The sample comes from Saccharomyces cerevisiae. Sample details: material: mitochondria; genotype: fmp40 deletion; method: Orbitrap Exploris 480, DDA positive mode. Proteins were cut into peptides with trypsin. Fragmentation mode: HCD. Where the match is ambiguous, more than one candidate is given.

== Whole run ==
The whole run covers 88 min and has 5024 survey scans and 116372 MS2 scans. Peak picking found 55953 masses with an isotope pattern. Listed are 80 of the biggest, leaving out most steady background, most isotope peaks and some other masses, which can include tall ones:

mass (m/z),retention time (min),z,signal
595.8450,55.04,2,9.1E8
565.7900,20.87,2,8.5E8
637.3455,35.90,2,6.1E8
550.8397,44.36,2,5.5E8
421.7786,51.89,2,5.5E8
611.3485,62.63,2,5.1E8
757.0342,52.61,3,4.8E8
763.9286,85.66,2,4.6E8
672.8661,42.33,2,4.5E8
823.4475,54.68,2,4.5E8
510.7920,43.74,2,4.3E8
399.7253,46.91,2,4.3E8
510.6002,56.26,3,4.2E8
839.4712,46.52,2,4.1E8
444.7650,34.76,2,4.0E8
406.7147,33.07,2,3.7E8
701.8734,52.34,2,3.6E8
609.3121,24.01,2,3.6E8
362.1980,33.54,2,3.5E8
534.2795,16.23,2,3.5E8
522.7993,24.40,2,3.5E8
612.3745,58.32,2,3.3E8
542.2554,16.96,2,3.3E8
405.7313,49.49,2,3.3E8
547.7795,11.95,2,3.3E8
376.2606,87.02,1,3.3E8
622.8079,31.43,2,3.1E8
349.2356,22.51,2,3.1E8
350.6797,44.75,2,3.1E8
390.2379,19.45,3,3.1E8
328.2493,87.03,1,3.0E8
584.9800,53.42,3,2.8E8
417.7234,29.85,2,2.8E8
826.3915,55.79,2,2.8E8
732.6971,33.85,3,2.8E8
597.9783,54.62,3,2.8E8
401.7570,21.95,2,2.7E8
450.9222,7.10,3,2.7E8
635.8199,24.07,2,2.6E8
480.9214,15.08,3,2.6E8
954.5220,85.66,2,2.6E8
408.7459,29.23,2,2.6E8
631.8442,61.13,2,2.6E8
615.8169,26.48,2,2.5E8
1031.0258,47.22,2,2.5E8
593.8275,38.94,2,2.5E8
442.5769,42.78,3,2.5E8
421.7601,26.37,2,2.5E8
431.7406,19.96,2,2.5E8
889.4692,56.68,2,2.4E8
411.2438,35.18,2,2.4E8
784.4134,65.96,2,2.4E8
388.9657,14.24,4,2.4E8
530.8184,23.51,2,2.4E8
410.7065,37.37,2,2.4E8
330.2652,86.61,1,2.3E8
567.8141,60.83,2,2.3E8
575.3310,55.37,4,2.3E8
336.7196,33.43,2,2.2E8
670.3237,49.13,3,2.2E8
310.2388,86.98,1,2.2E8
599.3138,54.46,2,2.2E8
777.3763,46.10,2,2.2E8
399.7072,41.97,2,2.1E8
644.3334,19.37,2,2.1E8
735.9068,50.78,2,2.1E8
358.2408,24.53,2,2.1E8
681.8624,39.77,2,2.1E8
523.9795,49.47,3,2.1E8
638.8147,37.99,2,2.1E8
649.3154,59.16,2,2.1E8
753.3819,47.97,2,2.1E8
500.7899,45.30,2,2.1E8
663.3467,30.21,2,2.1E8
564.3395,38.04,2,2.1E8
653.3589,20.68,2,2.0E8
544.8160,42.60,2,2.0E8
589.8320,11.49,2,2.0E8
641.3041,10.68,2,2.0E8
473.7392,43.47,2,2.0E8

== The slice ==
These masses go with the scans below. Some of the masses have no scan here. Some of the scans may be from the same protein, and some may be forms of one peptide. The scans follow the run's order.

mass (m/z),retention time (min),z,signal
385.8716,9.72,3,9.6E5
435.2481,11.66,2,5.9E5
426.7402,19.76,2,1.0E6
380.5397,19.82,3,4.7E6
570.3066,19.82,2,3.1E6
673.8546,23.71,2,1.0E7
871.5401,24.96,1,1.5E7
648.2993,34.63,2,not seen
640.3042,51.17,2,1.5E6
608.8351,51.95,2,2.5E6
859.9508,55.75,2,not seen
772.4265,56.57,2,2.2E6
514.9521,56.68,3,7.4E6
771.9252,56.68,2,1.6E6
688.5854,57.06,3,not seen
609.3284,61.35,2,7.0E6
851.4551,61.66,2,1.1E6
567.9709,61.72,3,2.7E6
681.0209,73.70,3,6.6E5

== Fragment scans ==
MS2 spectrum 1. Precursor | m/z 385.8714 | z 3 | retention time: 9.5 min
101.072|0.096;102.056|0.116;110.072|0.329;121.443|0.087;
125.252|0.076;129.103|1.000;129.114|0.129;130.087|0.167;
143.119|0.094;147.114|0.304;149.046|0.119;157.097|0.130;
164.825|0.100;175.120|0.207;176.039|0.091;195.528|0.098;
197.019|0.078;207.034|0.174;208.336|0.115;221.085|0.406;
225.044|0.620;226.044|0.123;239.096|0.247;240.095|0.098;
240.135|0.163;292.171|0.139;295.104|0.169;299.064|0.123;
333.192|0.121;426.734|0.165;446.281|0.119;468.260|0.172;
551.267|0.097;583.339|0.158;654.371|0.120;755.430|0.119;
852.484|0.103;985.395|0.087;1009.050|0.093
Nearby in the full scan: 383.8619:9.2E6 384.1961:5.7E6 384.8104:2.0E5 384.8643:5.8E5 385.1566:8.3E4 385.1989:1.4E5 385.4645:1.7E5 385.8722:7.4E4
Marked peaks: 175.120: y1; 333.192: y3; 446.281: y4; 583.339: y5; 292.171: y5++; 654.371: y6; 755.430: y7; 852.484: y8; 426.734: y8++; 157.097: b2; 240.135: b3-CH4SO; 129.103: a2; 110.072: H immonium; 129.114: R immonium
Putative IDs:
1. GVM(+15.99)PTAHLSAR: very strong, 99%
From: Uncharacterized ABC transporter ATP-binding protein YDR061W (YDR061W, Q12298)

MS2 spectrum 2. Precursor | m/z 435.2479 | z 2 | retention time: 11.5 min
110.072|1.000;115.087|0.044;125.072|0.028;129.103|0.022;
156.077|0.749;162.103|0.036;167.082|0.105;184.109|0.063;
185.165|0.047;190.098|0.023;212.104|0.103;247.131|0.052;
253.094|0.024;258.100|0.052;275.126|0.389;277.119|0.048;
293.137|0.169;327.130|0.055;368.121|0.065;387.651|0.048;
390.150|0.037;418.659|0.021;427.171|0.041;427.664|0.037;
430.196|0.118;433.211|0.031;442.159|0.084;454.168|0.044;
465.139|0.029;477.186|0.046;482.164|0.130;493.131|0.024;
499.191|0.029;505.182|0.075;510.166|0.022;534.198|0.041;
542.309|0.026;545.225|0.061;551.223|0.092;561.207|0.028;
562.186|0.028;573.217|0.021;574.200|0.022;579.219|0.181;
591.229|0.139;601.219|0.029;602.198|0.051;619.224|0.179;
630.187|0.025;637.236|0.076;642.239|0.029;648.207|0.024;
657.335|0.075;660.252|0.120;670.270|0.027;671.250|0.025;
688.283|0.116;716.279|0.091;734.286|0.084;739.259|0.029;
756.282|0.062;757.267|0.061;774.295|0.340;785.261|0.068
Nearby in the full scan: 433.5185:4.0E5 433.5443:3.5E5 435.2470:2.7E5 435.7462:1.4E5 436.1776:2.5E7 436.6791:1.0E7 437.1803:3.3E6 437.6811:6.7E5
Marked peaks: 542.309: y5; 657.335: y6; 185.165: a2
Putative IDs:
1. VIDNGVPR: strong, 90%
From: Uncharacterized ABC transporter ATP-binding protein YDR061W (YDR061W, Q12298)

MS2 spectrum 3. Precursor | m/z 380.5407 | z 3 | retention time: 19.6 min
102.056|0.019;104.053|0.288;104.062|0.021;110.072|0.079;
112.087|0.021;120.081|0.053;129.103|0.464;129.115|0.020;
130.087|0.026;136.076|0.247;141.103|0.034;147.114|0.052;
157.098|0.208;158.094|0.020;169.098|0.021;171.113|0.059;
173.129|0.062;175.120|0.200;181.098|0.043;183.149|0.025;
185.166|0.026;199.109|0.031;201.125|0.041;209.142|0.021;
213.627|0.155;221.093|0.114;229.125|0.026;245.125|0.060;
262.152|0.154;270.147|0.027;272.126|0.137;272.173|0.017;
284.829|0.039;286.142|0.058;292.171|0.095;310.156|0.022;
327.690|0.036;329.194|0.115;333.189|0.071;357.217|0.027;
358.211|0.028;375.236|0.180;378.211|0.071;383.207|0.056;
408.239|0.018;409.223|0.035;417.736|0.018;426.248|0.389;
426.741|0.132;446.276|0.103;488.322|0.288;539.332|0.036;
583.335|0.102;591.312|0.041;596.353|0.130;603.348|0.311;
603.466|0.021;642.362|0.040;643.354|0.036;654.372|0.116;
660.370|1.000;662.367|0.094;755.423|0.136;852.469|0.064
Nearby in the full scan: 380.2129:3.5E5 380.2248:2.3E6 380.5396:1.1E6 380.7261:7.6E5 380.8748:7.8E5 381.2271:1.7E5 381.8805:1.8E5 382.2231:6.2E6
Against scan 1, the neutral mass is about 15.99 Da lighter. The peaks in common include that scan's y3, y4, y5, y5++, y6, y7, y8 and y8++.
Marked peaks: 175.120: y1; 333.189: y3; 446.276: y4; 583.335: y5; 292.171: y5++; 654.372: y6; 327.690: y6++; 755.423: y7; 378.211: y7++; 852.469: y8; 426.741: y8++; 284.829: y8+++; 157.098: b2; 158.094: y1-NH3; 417.736: y8-H2O++; 129.103: a2; 270.147: int(PTA); 409.223: int(AHLS); 104.053: M immonium; 110.072: H immonium; 112.087: R-NH3 immonium; 129.115: R immonium
Putative IDs:
1. GVMPTAHLSAR: strong, 95%
From: Uncharacterized ABC transporter ATP-binding protein YDR061W (YDR061W, Q12298)
Probably mixed in: VGDLISR [z=2] - 262.152: y2; 272.126: b3; 375.236: y3; 488.322: y4; 603.348: y5; 660.370: y6

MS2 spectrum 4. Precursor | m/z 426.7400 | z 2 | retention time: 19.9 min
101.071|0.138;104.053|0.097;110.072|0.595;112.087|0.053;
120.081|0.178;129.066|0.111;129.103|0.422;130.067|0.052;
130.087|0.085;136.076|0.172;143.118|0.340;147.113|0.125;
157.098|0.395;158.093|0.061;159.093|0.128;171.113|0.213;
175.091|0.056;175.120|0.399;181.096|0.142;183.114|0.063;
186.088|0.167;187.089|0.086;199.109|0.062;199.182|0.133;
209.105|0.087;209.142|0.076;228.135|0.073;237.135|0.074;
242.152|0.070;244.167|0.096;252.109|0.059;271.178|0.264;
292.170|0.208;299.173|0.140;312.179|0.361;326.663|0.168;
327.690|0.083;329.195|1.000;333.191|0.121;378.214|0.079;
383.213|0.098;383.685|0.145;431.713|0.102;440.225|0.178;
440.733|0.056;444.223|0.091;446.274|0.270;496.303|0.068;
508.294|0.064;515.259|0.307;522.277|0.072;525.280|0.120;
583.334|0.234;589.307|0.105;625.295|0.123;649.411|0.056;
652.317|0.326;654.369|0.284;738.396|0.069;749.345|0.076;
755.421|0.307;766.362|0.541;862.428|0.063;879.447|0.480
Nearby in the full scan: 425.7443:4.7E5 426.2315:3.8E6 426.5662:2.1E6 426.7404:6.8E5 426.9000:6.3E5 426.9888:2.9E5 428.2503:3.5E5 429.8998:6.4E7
Relative to scan 3, the neutral mass is about 287.13 Da lighter. The peaks in common include scan 3's y3, y4, y5, y5++, y6, y6++, y7 and y7++.
Marked peaks: 175.120: y1; 333.191: y3; 446.274: y4; 583.334: y5; 292.170: y5++; 654.369: y6; 327.690: y6++; 755.421: y7; 378.214: y7++; 199.109: b2; 158.093: y1-NH3; 738.396: y7-NH3; 181.096: b2-H2O; 589.307: b6-H2O; 171.113: a2; 242.152: a3; 110.072: H immonium; 112.087: R-NH3 immonium
Putative IDs:
1. PTAHLSAR: very strong, 99%
From: Uncharacterized ABC transporter ATP-binding protein YDR061W (YDR061W, Q12298)

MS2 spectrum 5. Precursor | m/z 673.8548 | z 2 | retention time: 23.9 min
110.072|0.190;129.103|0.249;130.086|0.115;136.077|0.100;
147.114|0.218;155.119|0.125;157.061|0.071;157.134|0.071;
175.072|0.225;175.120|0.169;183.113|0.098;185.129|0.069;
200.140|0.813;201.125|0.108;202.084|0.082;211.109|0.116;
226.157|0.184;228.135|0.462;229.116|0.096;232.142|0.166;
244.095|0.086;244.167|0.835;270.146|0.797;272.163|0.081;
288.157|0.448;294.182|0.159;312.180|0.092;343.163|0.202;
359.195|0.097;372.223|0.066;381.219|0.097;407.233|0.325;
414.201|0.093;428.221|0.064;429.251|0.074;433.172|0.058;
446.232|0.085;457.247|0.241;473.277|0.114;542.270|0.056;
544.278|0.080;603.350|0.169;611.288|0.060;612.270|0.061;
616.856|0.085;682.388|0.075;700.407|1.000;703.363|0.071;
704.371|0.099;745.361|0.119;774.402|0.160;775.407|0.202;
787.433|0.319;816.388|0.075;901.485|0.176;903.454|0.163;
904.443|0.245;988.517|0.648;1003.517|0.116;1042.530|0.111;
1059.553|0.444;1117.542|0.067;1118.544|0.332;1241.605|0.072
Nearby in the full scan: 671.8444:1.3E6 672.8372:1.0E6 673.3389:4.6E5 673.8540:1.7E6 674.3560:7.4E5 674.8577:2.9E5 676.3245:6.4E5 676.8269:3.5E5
Marked peaks: 147.114: y1; 244.167: y2; 407.233: y3; 603.350: y5; 700.407: y6; 787.433: y7; 901.485: y8; 988.517: y9; 1059.553: y10; 175.072: b2; 288.157: b3; 359.195: b4; 446.232: b5; 129.103: y1-H2O; 130.086: y1-NH3; 226.157: y2-H2O; 1042.530: y10-NH3; 157.061: b2-H2O; 270.146: b3-H2O; 428.221: b5-H2O; 157.134: int(LA-CO); 183.113: int(SL-H2O); 185.129: int(LA); 201.125: int(SL); 202.084: int(SN); 272.163: int(SLA); 294.182: int(PPV); 381.219: int(SPPV); 457.247: int(PPVY); 136.077: Y immonium
Putative IDs:
1. SSLASNSPPVYPK: very strong, 99%
From: Uncharacterized ABC transporter ATP-binding protein YDR061W (YDR061W, Q12298)

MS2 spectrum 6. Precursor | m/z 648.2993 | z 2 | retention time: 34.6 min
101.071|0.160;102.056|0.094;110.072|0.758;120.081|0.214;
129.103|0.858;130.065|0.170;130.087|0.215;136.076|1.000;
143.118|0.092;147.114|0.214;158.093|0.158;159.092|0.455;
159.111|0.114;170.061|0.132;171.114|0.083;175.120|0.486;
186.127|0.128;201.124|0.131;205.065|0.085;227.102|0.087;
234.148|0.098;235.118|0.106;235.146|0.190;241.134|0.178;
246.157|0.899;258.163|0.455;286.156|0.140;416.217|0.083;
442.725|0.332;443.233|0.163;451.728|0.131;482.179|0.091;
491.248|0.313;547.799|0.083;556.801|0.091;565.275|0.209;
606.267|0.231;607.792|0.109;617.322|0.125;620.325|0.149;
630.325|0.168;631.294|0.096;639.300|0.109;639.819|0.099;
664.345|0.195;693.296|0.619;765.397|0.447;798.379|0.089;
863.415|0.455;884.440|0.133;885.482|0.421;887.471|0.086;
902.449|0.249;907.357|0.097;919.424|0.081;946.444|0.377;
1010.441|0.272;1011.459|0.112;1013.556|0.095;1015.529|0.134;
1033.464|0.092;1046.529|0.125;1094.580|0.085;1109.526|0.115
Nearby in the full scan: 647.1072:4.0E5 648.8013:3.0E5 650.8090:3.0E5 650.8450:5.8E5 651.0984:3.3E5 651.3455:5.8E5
Marked peaks: 175.120: y1; 491.248: y4; 606.267: y5; 693.296: y6; 863.415: y8; 1010.441: y9; 1109.526: y10; 286.156: b2; 158.093: y1-NH3; 946.444: y9-CH4SO; 798.379: b8-CH4SO; 258.163: a2; 639.300: precursor-H2O++; 101.071: Q immonium; 159.092: W immonium
Putative IDs:
1. WVM(+15.99)GLSN(+0.98)GQMR: very strong, 98%
From: Uncharacterized ABC transporter ATP-binding protein YDR061W (YDR061W, Q12298)

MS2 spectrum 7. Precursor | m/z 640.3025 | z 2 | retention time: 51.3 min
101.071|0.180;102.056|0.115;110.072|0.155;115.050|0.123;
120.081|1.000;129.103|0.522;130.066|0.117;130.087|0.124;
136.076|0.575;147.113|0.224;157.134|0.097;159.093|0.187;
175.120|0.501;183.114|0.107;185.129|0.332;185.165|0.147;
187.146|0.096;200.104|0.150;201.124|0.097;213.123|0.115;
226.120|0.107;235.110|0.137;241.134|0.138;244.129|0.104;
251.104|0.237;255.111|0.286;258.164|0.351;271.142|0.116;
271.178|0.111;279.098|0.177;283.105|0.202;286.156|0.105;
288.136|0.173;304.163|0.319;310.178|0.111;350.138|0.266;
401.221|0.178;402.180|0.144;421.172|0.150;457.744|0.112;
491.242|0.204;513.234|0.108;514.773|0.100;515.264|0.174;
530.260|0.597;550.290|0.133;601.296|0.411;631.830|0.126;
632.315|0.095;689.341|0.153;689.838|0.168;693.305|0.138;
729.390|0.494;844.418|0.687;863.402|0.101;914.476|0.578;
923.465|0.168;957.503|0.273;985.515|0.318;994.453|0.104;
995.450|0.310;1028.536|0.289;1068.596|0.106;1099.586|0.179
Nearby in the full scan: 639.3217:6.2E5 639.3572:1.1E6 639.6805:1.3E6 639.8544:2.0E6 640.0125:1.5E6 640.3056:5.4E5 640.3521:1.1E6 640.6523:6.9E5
Against scan 6, this peptide measures about 15.99 Da lighter. Shared peaks include that scan's b2, y1, y4, y6 and y8. Moved by the same mass: that scan's y9 to 994.453.
Marked peaks: 175.120: y1; 491.242: y4; 693.305: y6; 863.402: y8; 994.453: y9; 286.156: b2; 258.164: a2; 101.071: Q immonium; 159.093: W immonium
Putative IDs:
1. WVMGLSN(+0.98)GQMR: weak, 60%
From: Uncharacterized ABC transporter ATP-binding protein YDR061W (YDR061W, Q12298), if the peptide is right

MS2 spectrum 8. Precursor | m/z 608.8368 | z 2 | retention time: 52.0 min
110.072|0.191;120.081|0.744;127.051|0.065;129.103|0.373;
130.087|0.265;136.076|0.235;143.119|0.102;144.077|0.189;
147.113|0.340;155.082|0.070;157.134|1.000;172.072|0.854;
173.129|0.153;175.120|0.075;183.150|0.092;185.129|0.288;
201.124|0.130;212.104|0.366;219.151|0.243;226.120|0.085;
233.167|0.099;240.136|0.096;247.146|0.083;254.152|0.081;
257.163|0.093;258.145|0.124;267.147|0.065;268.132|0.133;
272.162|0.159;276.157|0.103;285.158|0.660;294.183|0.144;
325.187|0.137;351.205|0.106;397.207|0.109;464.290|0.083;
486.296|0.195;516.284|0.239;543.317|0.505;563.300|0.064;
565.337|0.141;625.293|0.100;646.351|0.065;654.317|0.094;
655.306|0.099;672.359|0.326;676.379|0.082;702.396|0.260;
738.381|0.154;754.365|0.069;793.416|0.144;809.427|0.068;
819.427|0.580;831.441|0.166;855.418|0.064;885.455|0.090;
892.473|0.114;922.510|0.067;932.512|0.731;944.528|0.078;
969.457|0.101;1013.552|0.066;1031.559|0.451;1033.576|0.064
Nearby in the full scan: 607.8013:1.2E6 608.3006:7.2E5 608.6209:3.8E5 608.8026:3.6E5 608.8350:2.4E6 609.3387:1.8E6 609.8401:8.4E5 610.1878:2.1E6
Marked peaks: 147.113: y1; 276.157: y2; 486.296: y4; 543.317: y5; 272.162: y5++; 672.359: y6; 819.427: y7; 932.512: y8; 172.072: b2; 285.158: b3; 129.103: y1-H2O; 130.087: y1-NH3; 258.145: y2-H2O; 267.147: b3-H2O; 268.132: b3-NH3; 144.077: a2; 257.163: a3; 155.082: int(GP); 397.207: int(EGPI); 120.081: F immonium
Putative IDs:
1. NGILFEGPIEK: very strong, 99%
From: Uncharacterized ABC transporter ATP-binding protein YDR061W (YDR061W, Q12298)

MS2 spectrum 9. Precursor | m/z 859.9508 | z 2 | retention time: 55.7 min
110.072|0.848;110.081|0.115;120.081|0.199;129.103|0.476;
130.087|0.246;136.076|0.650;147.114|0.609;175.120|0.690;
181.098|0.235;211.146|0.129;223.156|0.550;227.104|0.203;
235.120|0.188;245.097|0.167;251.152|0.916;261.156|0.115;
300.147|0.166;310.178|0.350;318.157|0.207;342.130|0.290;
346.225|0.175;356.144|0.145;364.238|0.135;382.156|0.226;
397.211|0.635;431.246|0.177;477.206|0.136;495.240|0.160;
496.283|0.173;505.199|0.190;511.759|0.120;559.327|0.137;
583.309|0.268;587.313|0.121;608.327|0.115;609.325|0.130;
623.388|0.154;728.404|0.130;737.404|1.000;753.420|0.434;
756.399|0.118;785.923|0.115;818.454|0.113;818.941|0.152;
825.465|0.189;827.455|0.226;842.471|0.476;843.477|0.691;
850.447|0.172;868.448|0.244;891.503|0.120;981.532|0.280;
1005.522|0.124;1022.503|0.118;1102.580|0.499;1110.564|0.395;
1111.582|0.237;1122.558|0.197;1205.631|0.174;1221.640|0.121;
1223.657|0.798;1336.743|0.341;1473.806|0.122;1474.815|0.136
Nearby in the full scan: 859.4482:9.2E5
Marked peaks: 147.114: y1; 310.178: y2; 397.211: y3; 496.283: y4; 583.309: y5; 753.420: y7; 868.448: y8; 981.532: y9; 1110.564: y10; 1223.657: y11; 1336.743: y12; 1473.806: y13; 737.404: y13++; 785.923: y14++; 245.097: b2; 382.156: b3; 495.240: b4; 608.327: b5; 850.447: b7; 1022.503: b9; 511.759: b9++; 129.103: y1-H2O; 130.087: y1-NH3; 728.404: y13-H2O++; 181.098: b2-CH4SO; 318.157: b3-CH4SO; 431.246: b4-CH4SO; 827.455: precursor-CH4SO++; 223.156: int(HL-CO); 235.120: int(PH); 251.152: int(HL); 364.238: int(HLI); 110.072: H immonium; 136.076: Y immonium; 609.325: b5 M+1; 1474.815: y13 M+1
Putative IDs:
1. M(+15.99)PHLIELDGLSVSYK as its M+1 isotope: very strong, 99%
From: Uncharacterized ABC transporter ATP-binding protein YDR061W (YDR061W, Q12298)

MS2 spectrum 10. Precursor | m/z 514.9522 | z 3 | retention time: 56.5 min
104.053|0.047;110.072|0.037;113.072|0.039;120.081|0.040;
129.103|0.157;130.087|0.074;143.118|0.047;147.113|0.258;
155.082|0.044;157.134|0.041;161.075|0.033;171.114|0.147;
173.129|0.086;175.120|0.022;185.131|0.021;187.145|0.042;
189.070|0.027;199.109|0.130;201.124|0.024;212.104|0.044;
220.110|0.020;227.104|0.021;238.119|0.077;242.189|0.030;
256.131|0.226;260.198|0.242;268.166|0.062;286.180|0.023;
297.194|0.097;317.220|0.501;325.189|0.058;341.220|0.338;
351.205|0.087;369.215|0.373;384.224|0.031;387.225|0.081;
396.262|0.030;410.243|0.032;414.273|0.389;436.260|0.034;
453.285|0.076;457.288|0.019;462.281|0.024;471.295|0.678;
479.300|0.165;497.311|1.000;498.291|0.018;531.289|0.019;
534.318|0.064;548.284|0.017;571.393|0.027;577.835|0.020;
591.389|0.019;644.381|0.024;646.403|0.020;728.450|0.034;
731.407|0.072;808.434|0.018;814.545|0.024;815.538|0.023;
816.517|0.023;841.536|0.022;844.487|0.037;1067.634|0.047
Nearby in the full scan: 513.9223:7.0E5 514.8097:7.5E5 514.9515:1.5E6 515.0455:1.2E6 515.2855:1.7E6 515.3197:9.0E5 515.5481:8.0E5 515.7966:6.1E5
Marked peaks: 147.113: y1; 260.198: y2; 591.389: y5; 728.450: y6; 841.536: y7; 1067.634: y9; 534.318: y9++; 577.835: y10++; 171.114: b2; 129.103: y1-H2O; 130.087: y1-NH3; 242.189: y2-H2O; 143.118: a2; 104.053: M immonium; 110.072: H immonium; 120.081: F immonium
Putative IDs:
1. IGMSSPELHAIFLK: very strong, 99%
From: Uncharacterized ABC transporter ATP-binding protein YDR061W (YDR061W, Q12298)

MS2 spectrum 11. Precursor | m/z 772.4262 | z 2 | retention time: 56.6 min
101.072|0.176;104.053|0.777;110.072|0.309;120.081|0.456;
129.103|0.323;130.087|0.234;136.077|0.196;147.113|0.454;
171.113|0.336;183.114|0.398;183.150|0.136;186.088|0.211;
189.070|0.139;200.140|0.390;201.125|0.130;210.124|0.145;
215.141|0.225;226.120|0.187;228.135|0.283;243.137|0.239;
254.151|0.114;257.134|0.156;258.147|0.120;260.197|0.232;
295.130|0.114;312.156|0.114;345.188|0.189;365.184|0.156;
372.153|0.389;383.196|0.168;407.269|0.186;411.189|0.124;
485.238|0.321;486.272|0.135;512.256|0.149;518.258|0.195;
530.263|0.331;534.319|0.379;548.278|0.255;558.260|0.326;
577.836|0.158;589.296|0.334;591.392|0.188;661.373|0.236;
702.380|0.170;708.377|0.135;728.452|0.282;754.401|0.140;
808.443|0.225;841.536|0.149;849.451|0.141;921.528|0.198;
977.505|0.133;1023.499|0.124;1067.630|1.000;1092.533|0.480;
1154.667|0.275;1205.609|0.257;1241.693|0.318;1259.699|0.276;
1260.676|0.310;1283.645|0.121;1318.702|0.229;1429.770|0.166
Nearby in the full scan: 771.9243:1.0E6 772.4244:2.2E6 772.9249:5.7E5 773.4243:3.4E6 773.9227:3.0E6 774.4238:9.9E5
Marked peaks: 147.113: y1; 260.197: y2; 407.269: y3; 591.392: y5; 728.452: y6; 841.536: y7; 1067.630: y9; 534.319: y9++; 1154.667: y10; 577.836: y10++; 1241.693: y11; 1429.770: y13; 171.113: b2; 1023.499: b10; 512.256: b10++; 1283.645: b12; 129.103: y1-H2O; 130.087: y1-NH3; 661.373: int(PELHAI); 104.053: M immonium; 110.072: H immonium; 120.081: F immonium
Putative IDs:
1. IGMSSPELHAIFLK as its M+1 isotope: very strong, 99%
From: Uncharacterized ABC transporter ATP-binding protein YDR061W (YDR061W, Q12298)

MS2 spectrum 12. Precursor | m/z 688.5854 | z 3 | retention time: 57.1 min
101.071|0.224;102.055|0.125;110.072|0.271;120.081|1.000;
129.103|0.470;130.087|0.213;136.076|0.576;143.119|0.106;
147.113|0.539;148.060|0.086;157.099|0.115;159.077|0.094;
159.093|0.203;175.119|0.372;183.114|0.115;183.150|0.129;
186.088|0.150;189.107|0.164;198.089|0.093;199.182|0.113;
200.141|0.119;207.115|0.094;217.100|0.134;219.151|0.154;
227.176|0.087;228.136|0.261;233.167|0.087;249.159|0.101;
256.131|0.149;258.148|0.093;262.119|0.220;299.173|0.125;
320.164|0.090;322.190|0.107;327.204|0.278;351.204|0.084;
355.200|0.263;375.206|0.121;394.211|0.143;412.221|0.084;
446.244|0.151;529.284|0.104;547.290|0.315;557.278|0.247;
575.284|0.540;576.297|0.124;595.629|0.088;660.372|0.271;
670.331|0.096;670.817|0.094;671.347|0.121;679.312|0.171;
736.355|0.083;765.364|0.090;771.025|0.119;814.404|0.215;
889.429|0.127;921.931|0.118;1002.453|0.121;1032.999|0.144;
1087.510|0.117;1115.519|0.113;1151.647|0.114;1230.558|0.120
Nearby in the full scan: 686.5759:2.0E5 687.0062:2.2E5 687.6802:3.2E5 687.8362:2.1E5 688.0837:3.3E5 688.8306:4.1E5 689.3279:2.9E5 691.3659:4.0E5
Marked peaks: -
Putative IDs: no confident match

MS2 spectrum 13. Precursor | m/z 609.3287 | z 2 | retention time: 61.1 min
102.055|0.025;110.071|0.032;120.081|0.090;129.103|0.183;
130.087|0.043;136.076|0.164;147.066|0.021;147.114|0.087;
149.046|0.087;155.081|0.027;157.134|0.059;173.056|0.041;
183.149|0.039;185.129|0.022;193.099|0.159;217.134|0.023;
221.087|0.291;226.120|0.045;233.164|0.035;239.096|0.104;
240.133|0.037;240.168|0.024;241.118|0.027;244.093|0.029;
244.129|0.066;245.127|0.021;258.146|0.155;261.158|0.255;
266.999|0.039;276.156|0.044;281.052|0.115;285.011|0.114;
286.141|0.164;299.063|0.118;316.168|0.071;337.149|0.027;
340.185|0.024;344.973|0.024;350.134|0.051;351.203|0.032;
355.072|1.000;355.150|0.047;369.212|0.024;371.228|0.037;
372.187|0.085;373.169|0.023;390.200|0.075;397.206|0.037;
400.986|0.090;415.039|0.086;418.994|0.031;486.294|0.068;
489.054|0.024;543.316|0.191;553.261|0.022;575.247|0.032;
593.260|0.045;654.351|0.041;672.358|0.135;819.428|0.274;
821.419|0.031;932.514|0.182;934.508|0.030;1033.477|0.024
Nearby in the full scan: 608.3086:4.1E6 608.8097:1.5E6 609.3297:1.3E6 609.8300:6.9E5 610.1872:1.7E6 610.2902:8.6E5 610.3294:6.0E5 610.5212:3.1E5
Against scan 8, the neutral mass is about 0.98 Da heavier. Shared peaks include scan 8's y1, y2, y4, y5, y6, y7 and y8. Moved by the same mass: that scan's b2 to 173.056, b3 to 286.141.
Marked peaks: 147.114: y1; 276.156: y2; 486.294: y4; 543.316: y5; 672.358: y6; 819.428: y7; 932.514: y8; 173.056: b2; 286.141: b3; 129.103: y1-H2O; 130.087: y1-NH3; 371.228: y3-H2O; 654.351: y6-H2O; 258.146: a3; 340.185: int(PIE); 102.055: E immonium; 120.081: F immonium
Putative IDs:
1. N(+0.98)GILFEGPIEK: very strong, 98%
From: Uncharacterized ABC transporter ATP-binding protein YDR061W (YDR061W, Q12298)

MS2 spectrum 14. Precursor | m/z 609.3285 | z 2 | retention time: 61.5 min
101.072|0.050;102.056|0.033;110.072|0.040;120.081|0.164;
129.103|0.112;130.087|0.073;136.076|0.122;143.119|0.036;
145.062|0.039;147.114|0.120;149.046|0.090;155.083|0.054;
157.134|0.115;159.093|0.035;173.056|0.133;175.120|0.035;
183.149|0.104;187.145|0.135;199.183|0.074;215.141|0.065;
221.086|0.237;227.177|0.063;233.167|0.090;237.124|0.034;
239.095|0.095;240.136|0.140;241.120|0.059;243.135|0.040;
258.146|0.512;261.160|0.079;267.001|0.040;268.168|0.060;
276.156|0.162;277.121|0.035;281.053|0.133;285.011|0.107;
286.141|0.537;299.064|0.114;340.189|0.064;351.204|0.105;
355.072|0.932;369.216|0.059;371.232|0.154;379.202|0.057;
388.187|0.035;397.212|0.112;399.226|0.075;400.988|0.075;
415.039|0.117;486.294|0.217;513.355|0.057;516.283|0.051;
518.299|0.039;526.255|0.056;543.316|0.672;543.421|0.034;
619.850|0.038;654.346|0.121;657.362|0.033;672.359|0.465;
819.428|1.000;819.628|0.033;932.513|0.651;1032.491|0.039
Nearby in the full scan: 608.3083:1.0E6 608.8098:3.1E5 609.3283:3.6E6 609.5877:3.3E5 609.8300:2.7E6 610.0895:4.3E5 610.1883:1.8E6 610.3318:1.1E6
Same precursor as scan 13 and at about the same time. The peaks in common include scan 13's b3, y1, y2, y4, y5, y6, y7 and y8.
Marked peaks: 147.114: y1; 276.156: y2; 486.294: y4; 543.316: y5; 672.359: y6; 819.428: y7; 932.513: y8; 173.056: b2; 286.141: b3; 399.226: b4; 129.103: y1-H2O; 130.087: y1-NH3; 371.232: y3-H2O; 654.346: y6-H2O; 145.062: a2; 258.146: a3; 155.083: int(GP); 199.183: int(IL-CO); 215.141: int(IE-CO); 227.177: int(IL); 233.167: int(LF-CO); 243.135: int(IE); 261.160: int(LF); 268.168: int(GPI); 277.121: int(FE); 340.189: int(PIE); 397.212: int(EGPI); 102.056: E immonium; 120.081: F immonium
Putative IDs:
1. N(+0.98)GILFEGPIEK: very strong, 98%
From: Uncharacterized ABC transporter ATP-binding protein YDR061W (YDR061W, Q12298)

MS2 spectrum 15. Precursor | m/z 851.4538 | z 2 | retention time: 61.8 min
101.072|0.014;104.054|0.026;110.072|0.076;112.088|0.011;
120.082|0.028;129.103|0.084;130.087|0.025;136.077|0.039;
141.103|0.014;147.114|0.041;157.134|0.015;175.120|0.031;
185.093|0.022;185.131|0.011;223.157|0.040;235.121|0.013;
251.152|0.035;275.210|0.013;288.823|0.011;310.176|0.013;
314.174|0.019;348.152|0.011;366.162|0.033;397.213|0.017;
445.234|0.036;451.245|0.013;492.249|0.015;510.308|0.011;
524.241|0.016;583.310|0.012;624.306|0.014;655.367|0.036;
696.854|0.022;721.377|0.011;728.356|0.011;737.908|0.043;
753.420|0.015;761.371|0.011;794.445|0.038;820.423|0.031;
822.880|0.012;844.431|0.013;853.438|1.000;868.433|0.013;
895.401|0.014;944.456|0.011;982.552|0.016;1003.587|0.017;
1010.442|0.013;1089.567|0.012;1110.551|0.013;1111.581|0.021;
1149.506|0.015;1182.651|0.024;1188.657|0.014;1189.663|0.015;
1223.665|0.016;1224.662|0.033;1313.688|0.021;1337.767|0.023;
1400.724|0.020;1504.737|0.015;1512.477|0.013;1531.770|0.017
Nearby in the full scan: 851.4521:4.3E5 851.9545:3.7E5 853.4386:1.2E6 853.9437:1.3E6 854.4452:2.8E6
Marked peaks: 147.114: y1; 310.176: y2; 397.213: y3; 583.310: y5; 753.420: y7; 868.433: y8; 1110.551: y10; 1223.665: y11; 366.162: b3; 721.377: b6; 696.854: b13++; 129.103: y1-H2O; 130.087: y1-NH3; 348.152: b3-H2O; 104.054: M immonium; 110.072: H immonium; 136.077: Y immonium
Putative IDs:
1. MPHLIELDGLSVSYK: very strong, 99%
From: Uncharacterized ABC transporter ATP-binding protein YDR061W (YDR061W, Q12298)

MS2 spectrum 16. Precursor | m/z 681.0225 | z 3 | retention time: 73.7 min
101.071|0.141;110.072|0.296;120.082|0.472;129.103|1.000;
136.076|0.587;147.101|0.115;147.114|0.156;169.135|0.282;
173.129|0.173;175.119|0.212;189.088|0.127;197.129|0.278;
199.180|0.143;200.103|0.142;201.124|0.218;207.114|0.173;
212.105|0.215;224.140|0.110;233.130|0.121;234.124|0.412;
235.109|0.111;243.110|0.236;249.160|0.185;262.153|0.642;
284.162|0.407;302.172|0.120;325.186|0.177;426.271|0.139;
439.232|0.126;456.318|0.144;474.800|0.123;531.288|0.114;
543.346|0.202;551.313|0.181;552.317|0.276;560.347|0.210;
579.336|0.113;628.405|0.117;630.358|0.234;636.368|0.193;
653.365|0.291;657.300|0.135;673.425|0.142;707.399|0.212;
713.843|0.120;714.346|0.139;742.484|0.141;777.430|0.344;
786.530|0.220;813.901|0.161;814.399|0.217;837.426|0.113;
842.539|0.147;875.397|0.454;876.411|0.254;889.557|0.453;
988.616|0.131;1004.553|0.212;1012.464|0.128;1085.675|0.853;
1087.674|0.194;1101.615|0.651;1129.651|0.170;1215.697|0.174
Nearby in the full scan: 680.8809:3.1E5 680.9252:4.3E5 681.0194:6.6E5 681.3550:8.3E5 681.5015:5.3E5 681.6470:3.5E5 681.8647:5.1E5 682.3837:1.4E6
Marked peaks: 175.119: y1; 262.153: y2; 875.397: y7; 1012.464: y8; 657.300: y11++; 713.843: y12++; 813.901: y14++; 189.088: b2; 302.172: b3; 284.162: b3-H2O; 101.071: Q immonium; 110.072: H immonium; 714.346: y12++ M+1; 814.399: y14++ M+1
Putative IDs:
1. STLLSLLTAEHPQSWN(+0.98)SR: very strong, 98%
From: Uncharacterized ABC transporter ATP-binding protein YDR061W (YDR061W, Q12298)

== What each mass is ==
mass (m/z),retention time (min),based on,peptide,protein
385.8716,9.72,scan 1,GVM(+15.99)PTAHLSAR,YDR061W
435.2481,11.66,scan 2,VIDNGVPR,YDR061W
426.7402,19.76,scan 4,PTAHLSAR,YDR061W
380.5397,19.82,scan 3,GVMPTAHLSAR,YDR061W
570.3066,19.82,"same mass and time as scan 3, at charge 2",GVMPTAHLSAR,YDR061W
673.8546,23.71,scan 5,SSLASNSPPVYPK,YDR061W
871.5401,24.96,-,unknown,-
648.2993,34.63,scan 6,WVM(+15.99)GLSN(+0.98)GQMR,YDR061W
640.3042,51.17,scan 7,WVMGLSN(+0.98)GQMR (uncertain),"YDR061W, if the peptide is right"
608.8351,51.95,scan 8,NGILFEGPIEK,YDR061W
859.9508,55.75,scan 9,M(+15.99)PHLIELDGLSVSYK as its M+1 isotope,YDR061W
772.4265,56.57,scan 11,IGMSSPELHAIFLK as its M+1 isotope,YDR061W
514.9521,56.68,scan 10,IGMSSPELHAIFLK,YDR061W
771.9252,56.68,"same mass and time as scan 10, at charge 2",IGMSSPELHAIFLK,YDR061W
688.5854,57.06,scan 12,unknown,-
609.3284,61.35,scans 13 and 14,N(+0.98)GILFEGPIEK,YDR061W
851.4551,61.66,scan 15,MPHLIELDGLSVSYK,YDR061W
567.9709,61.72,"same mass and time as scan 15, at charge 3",MPHLIELDGLSVSYK,YDR061W
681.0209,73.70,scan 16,STLLSLLTAEHPQSWN(+0.98)SR,YDR061W

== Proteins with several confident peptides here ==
- Scans 1, 2, 3, 4, 5, 6, 8, 9, 10, 11, 13, 14, 15 and 16: 9 peptides of Uncharacterized ABC transporter ATP-binding protein YDR061W (YDR061W, Q12298). These scans cover residues 17-29, 90-100, 158-168, 242-252, 303-317, 346-371 and 385-398 of its 539 residues. Scan 7 may belong here too.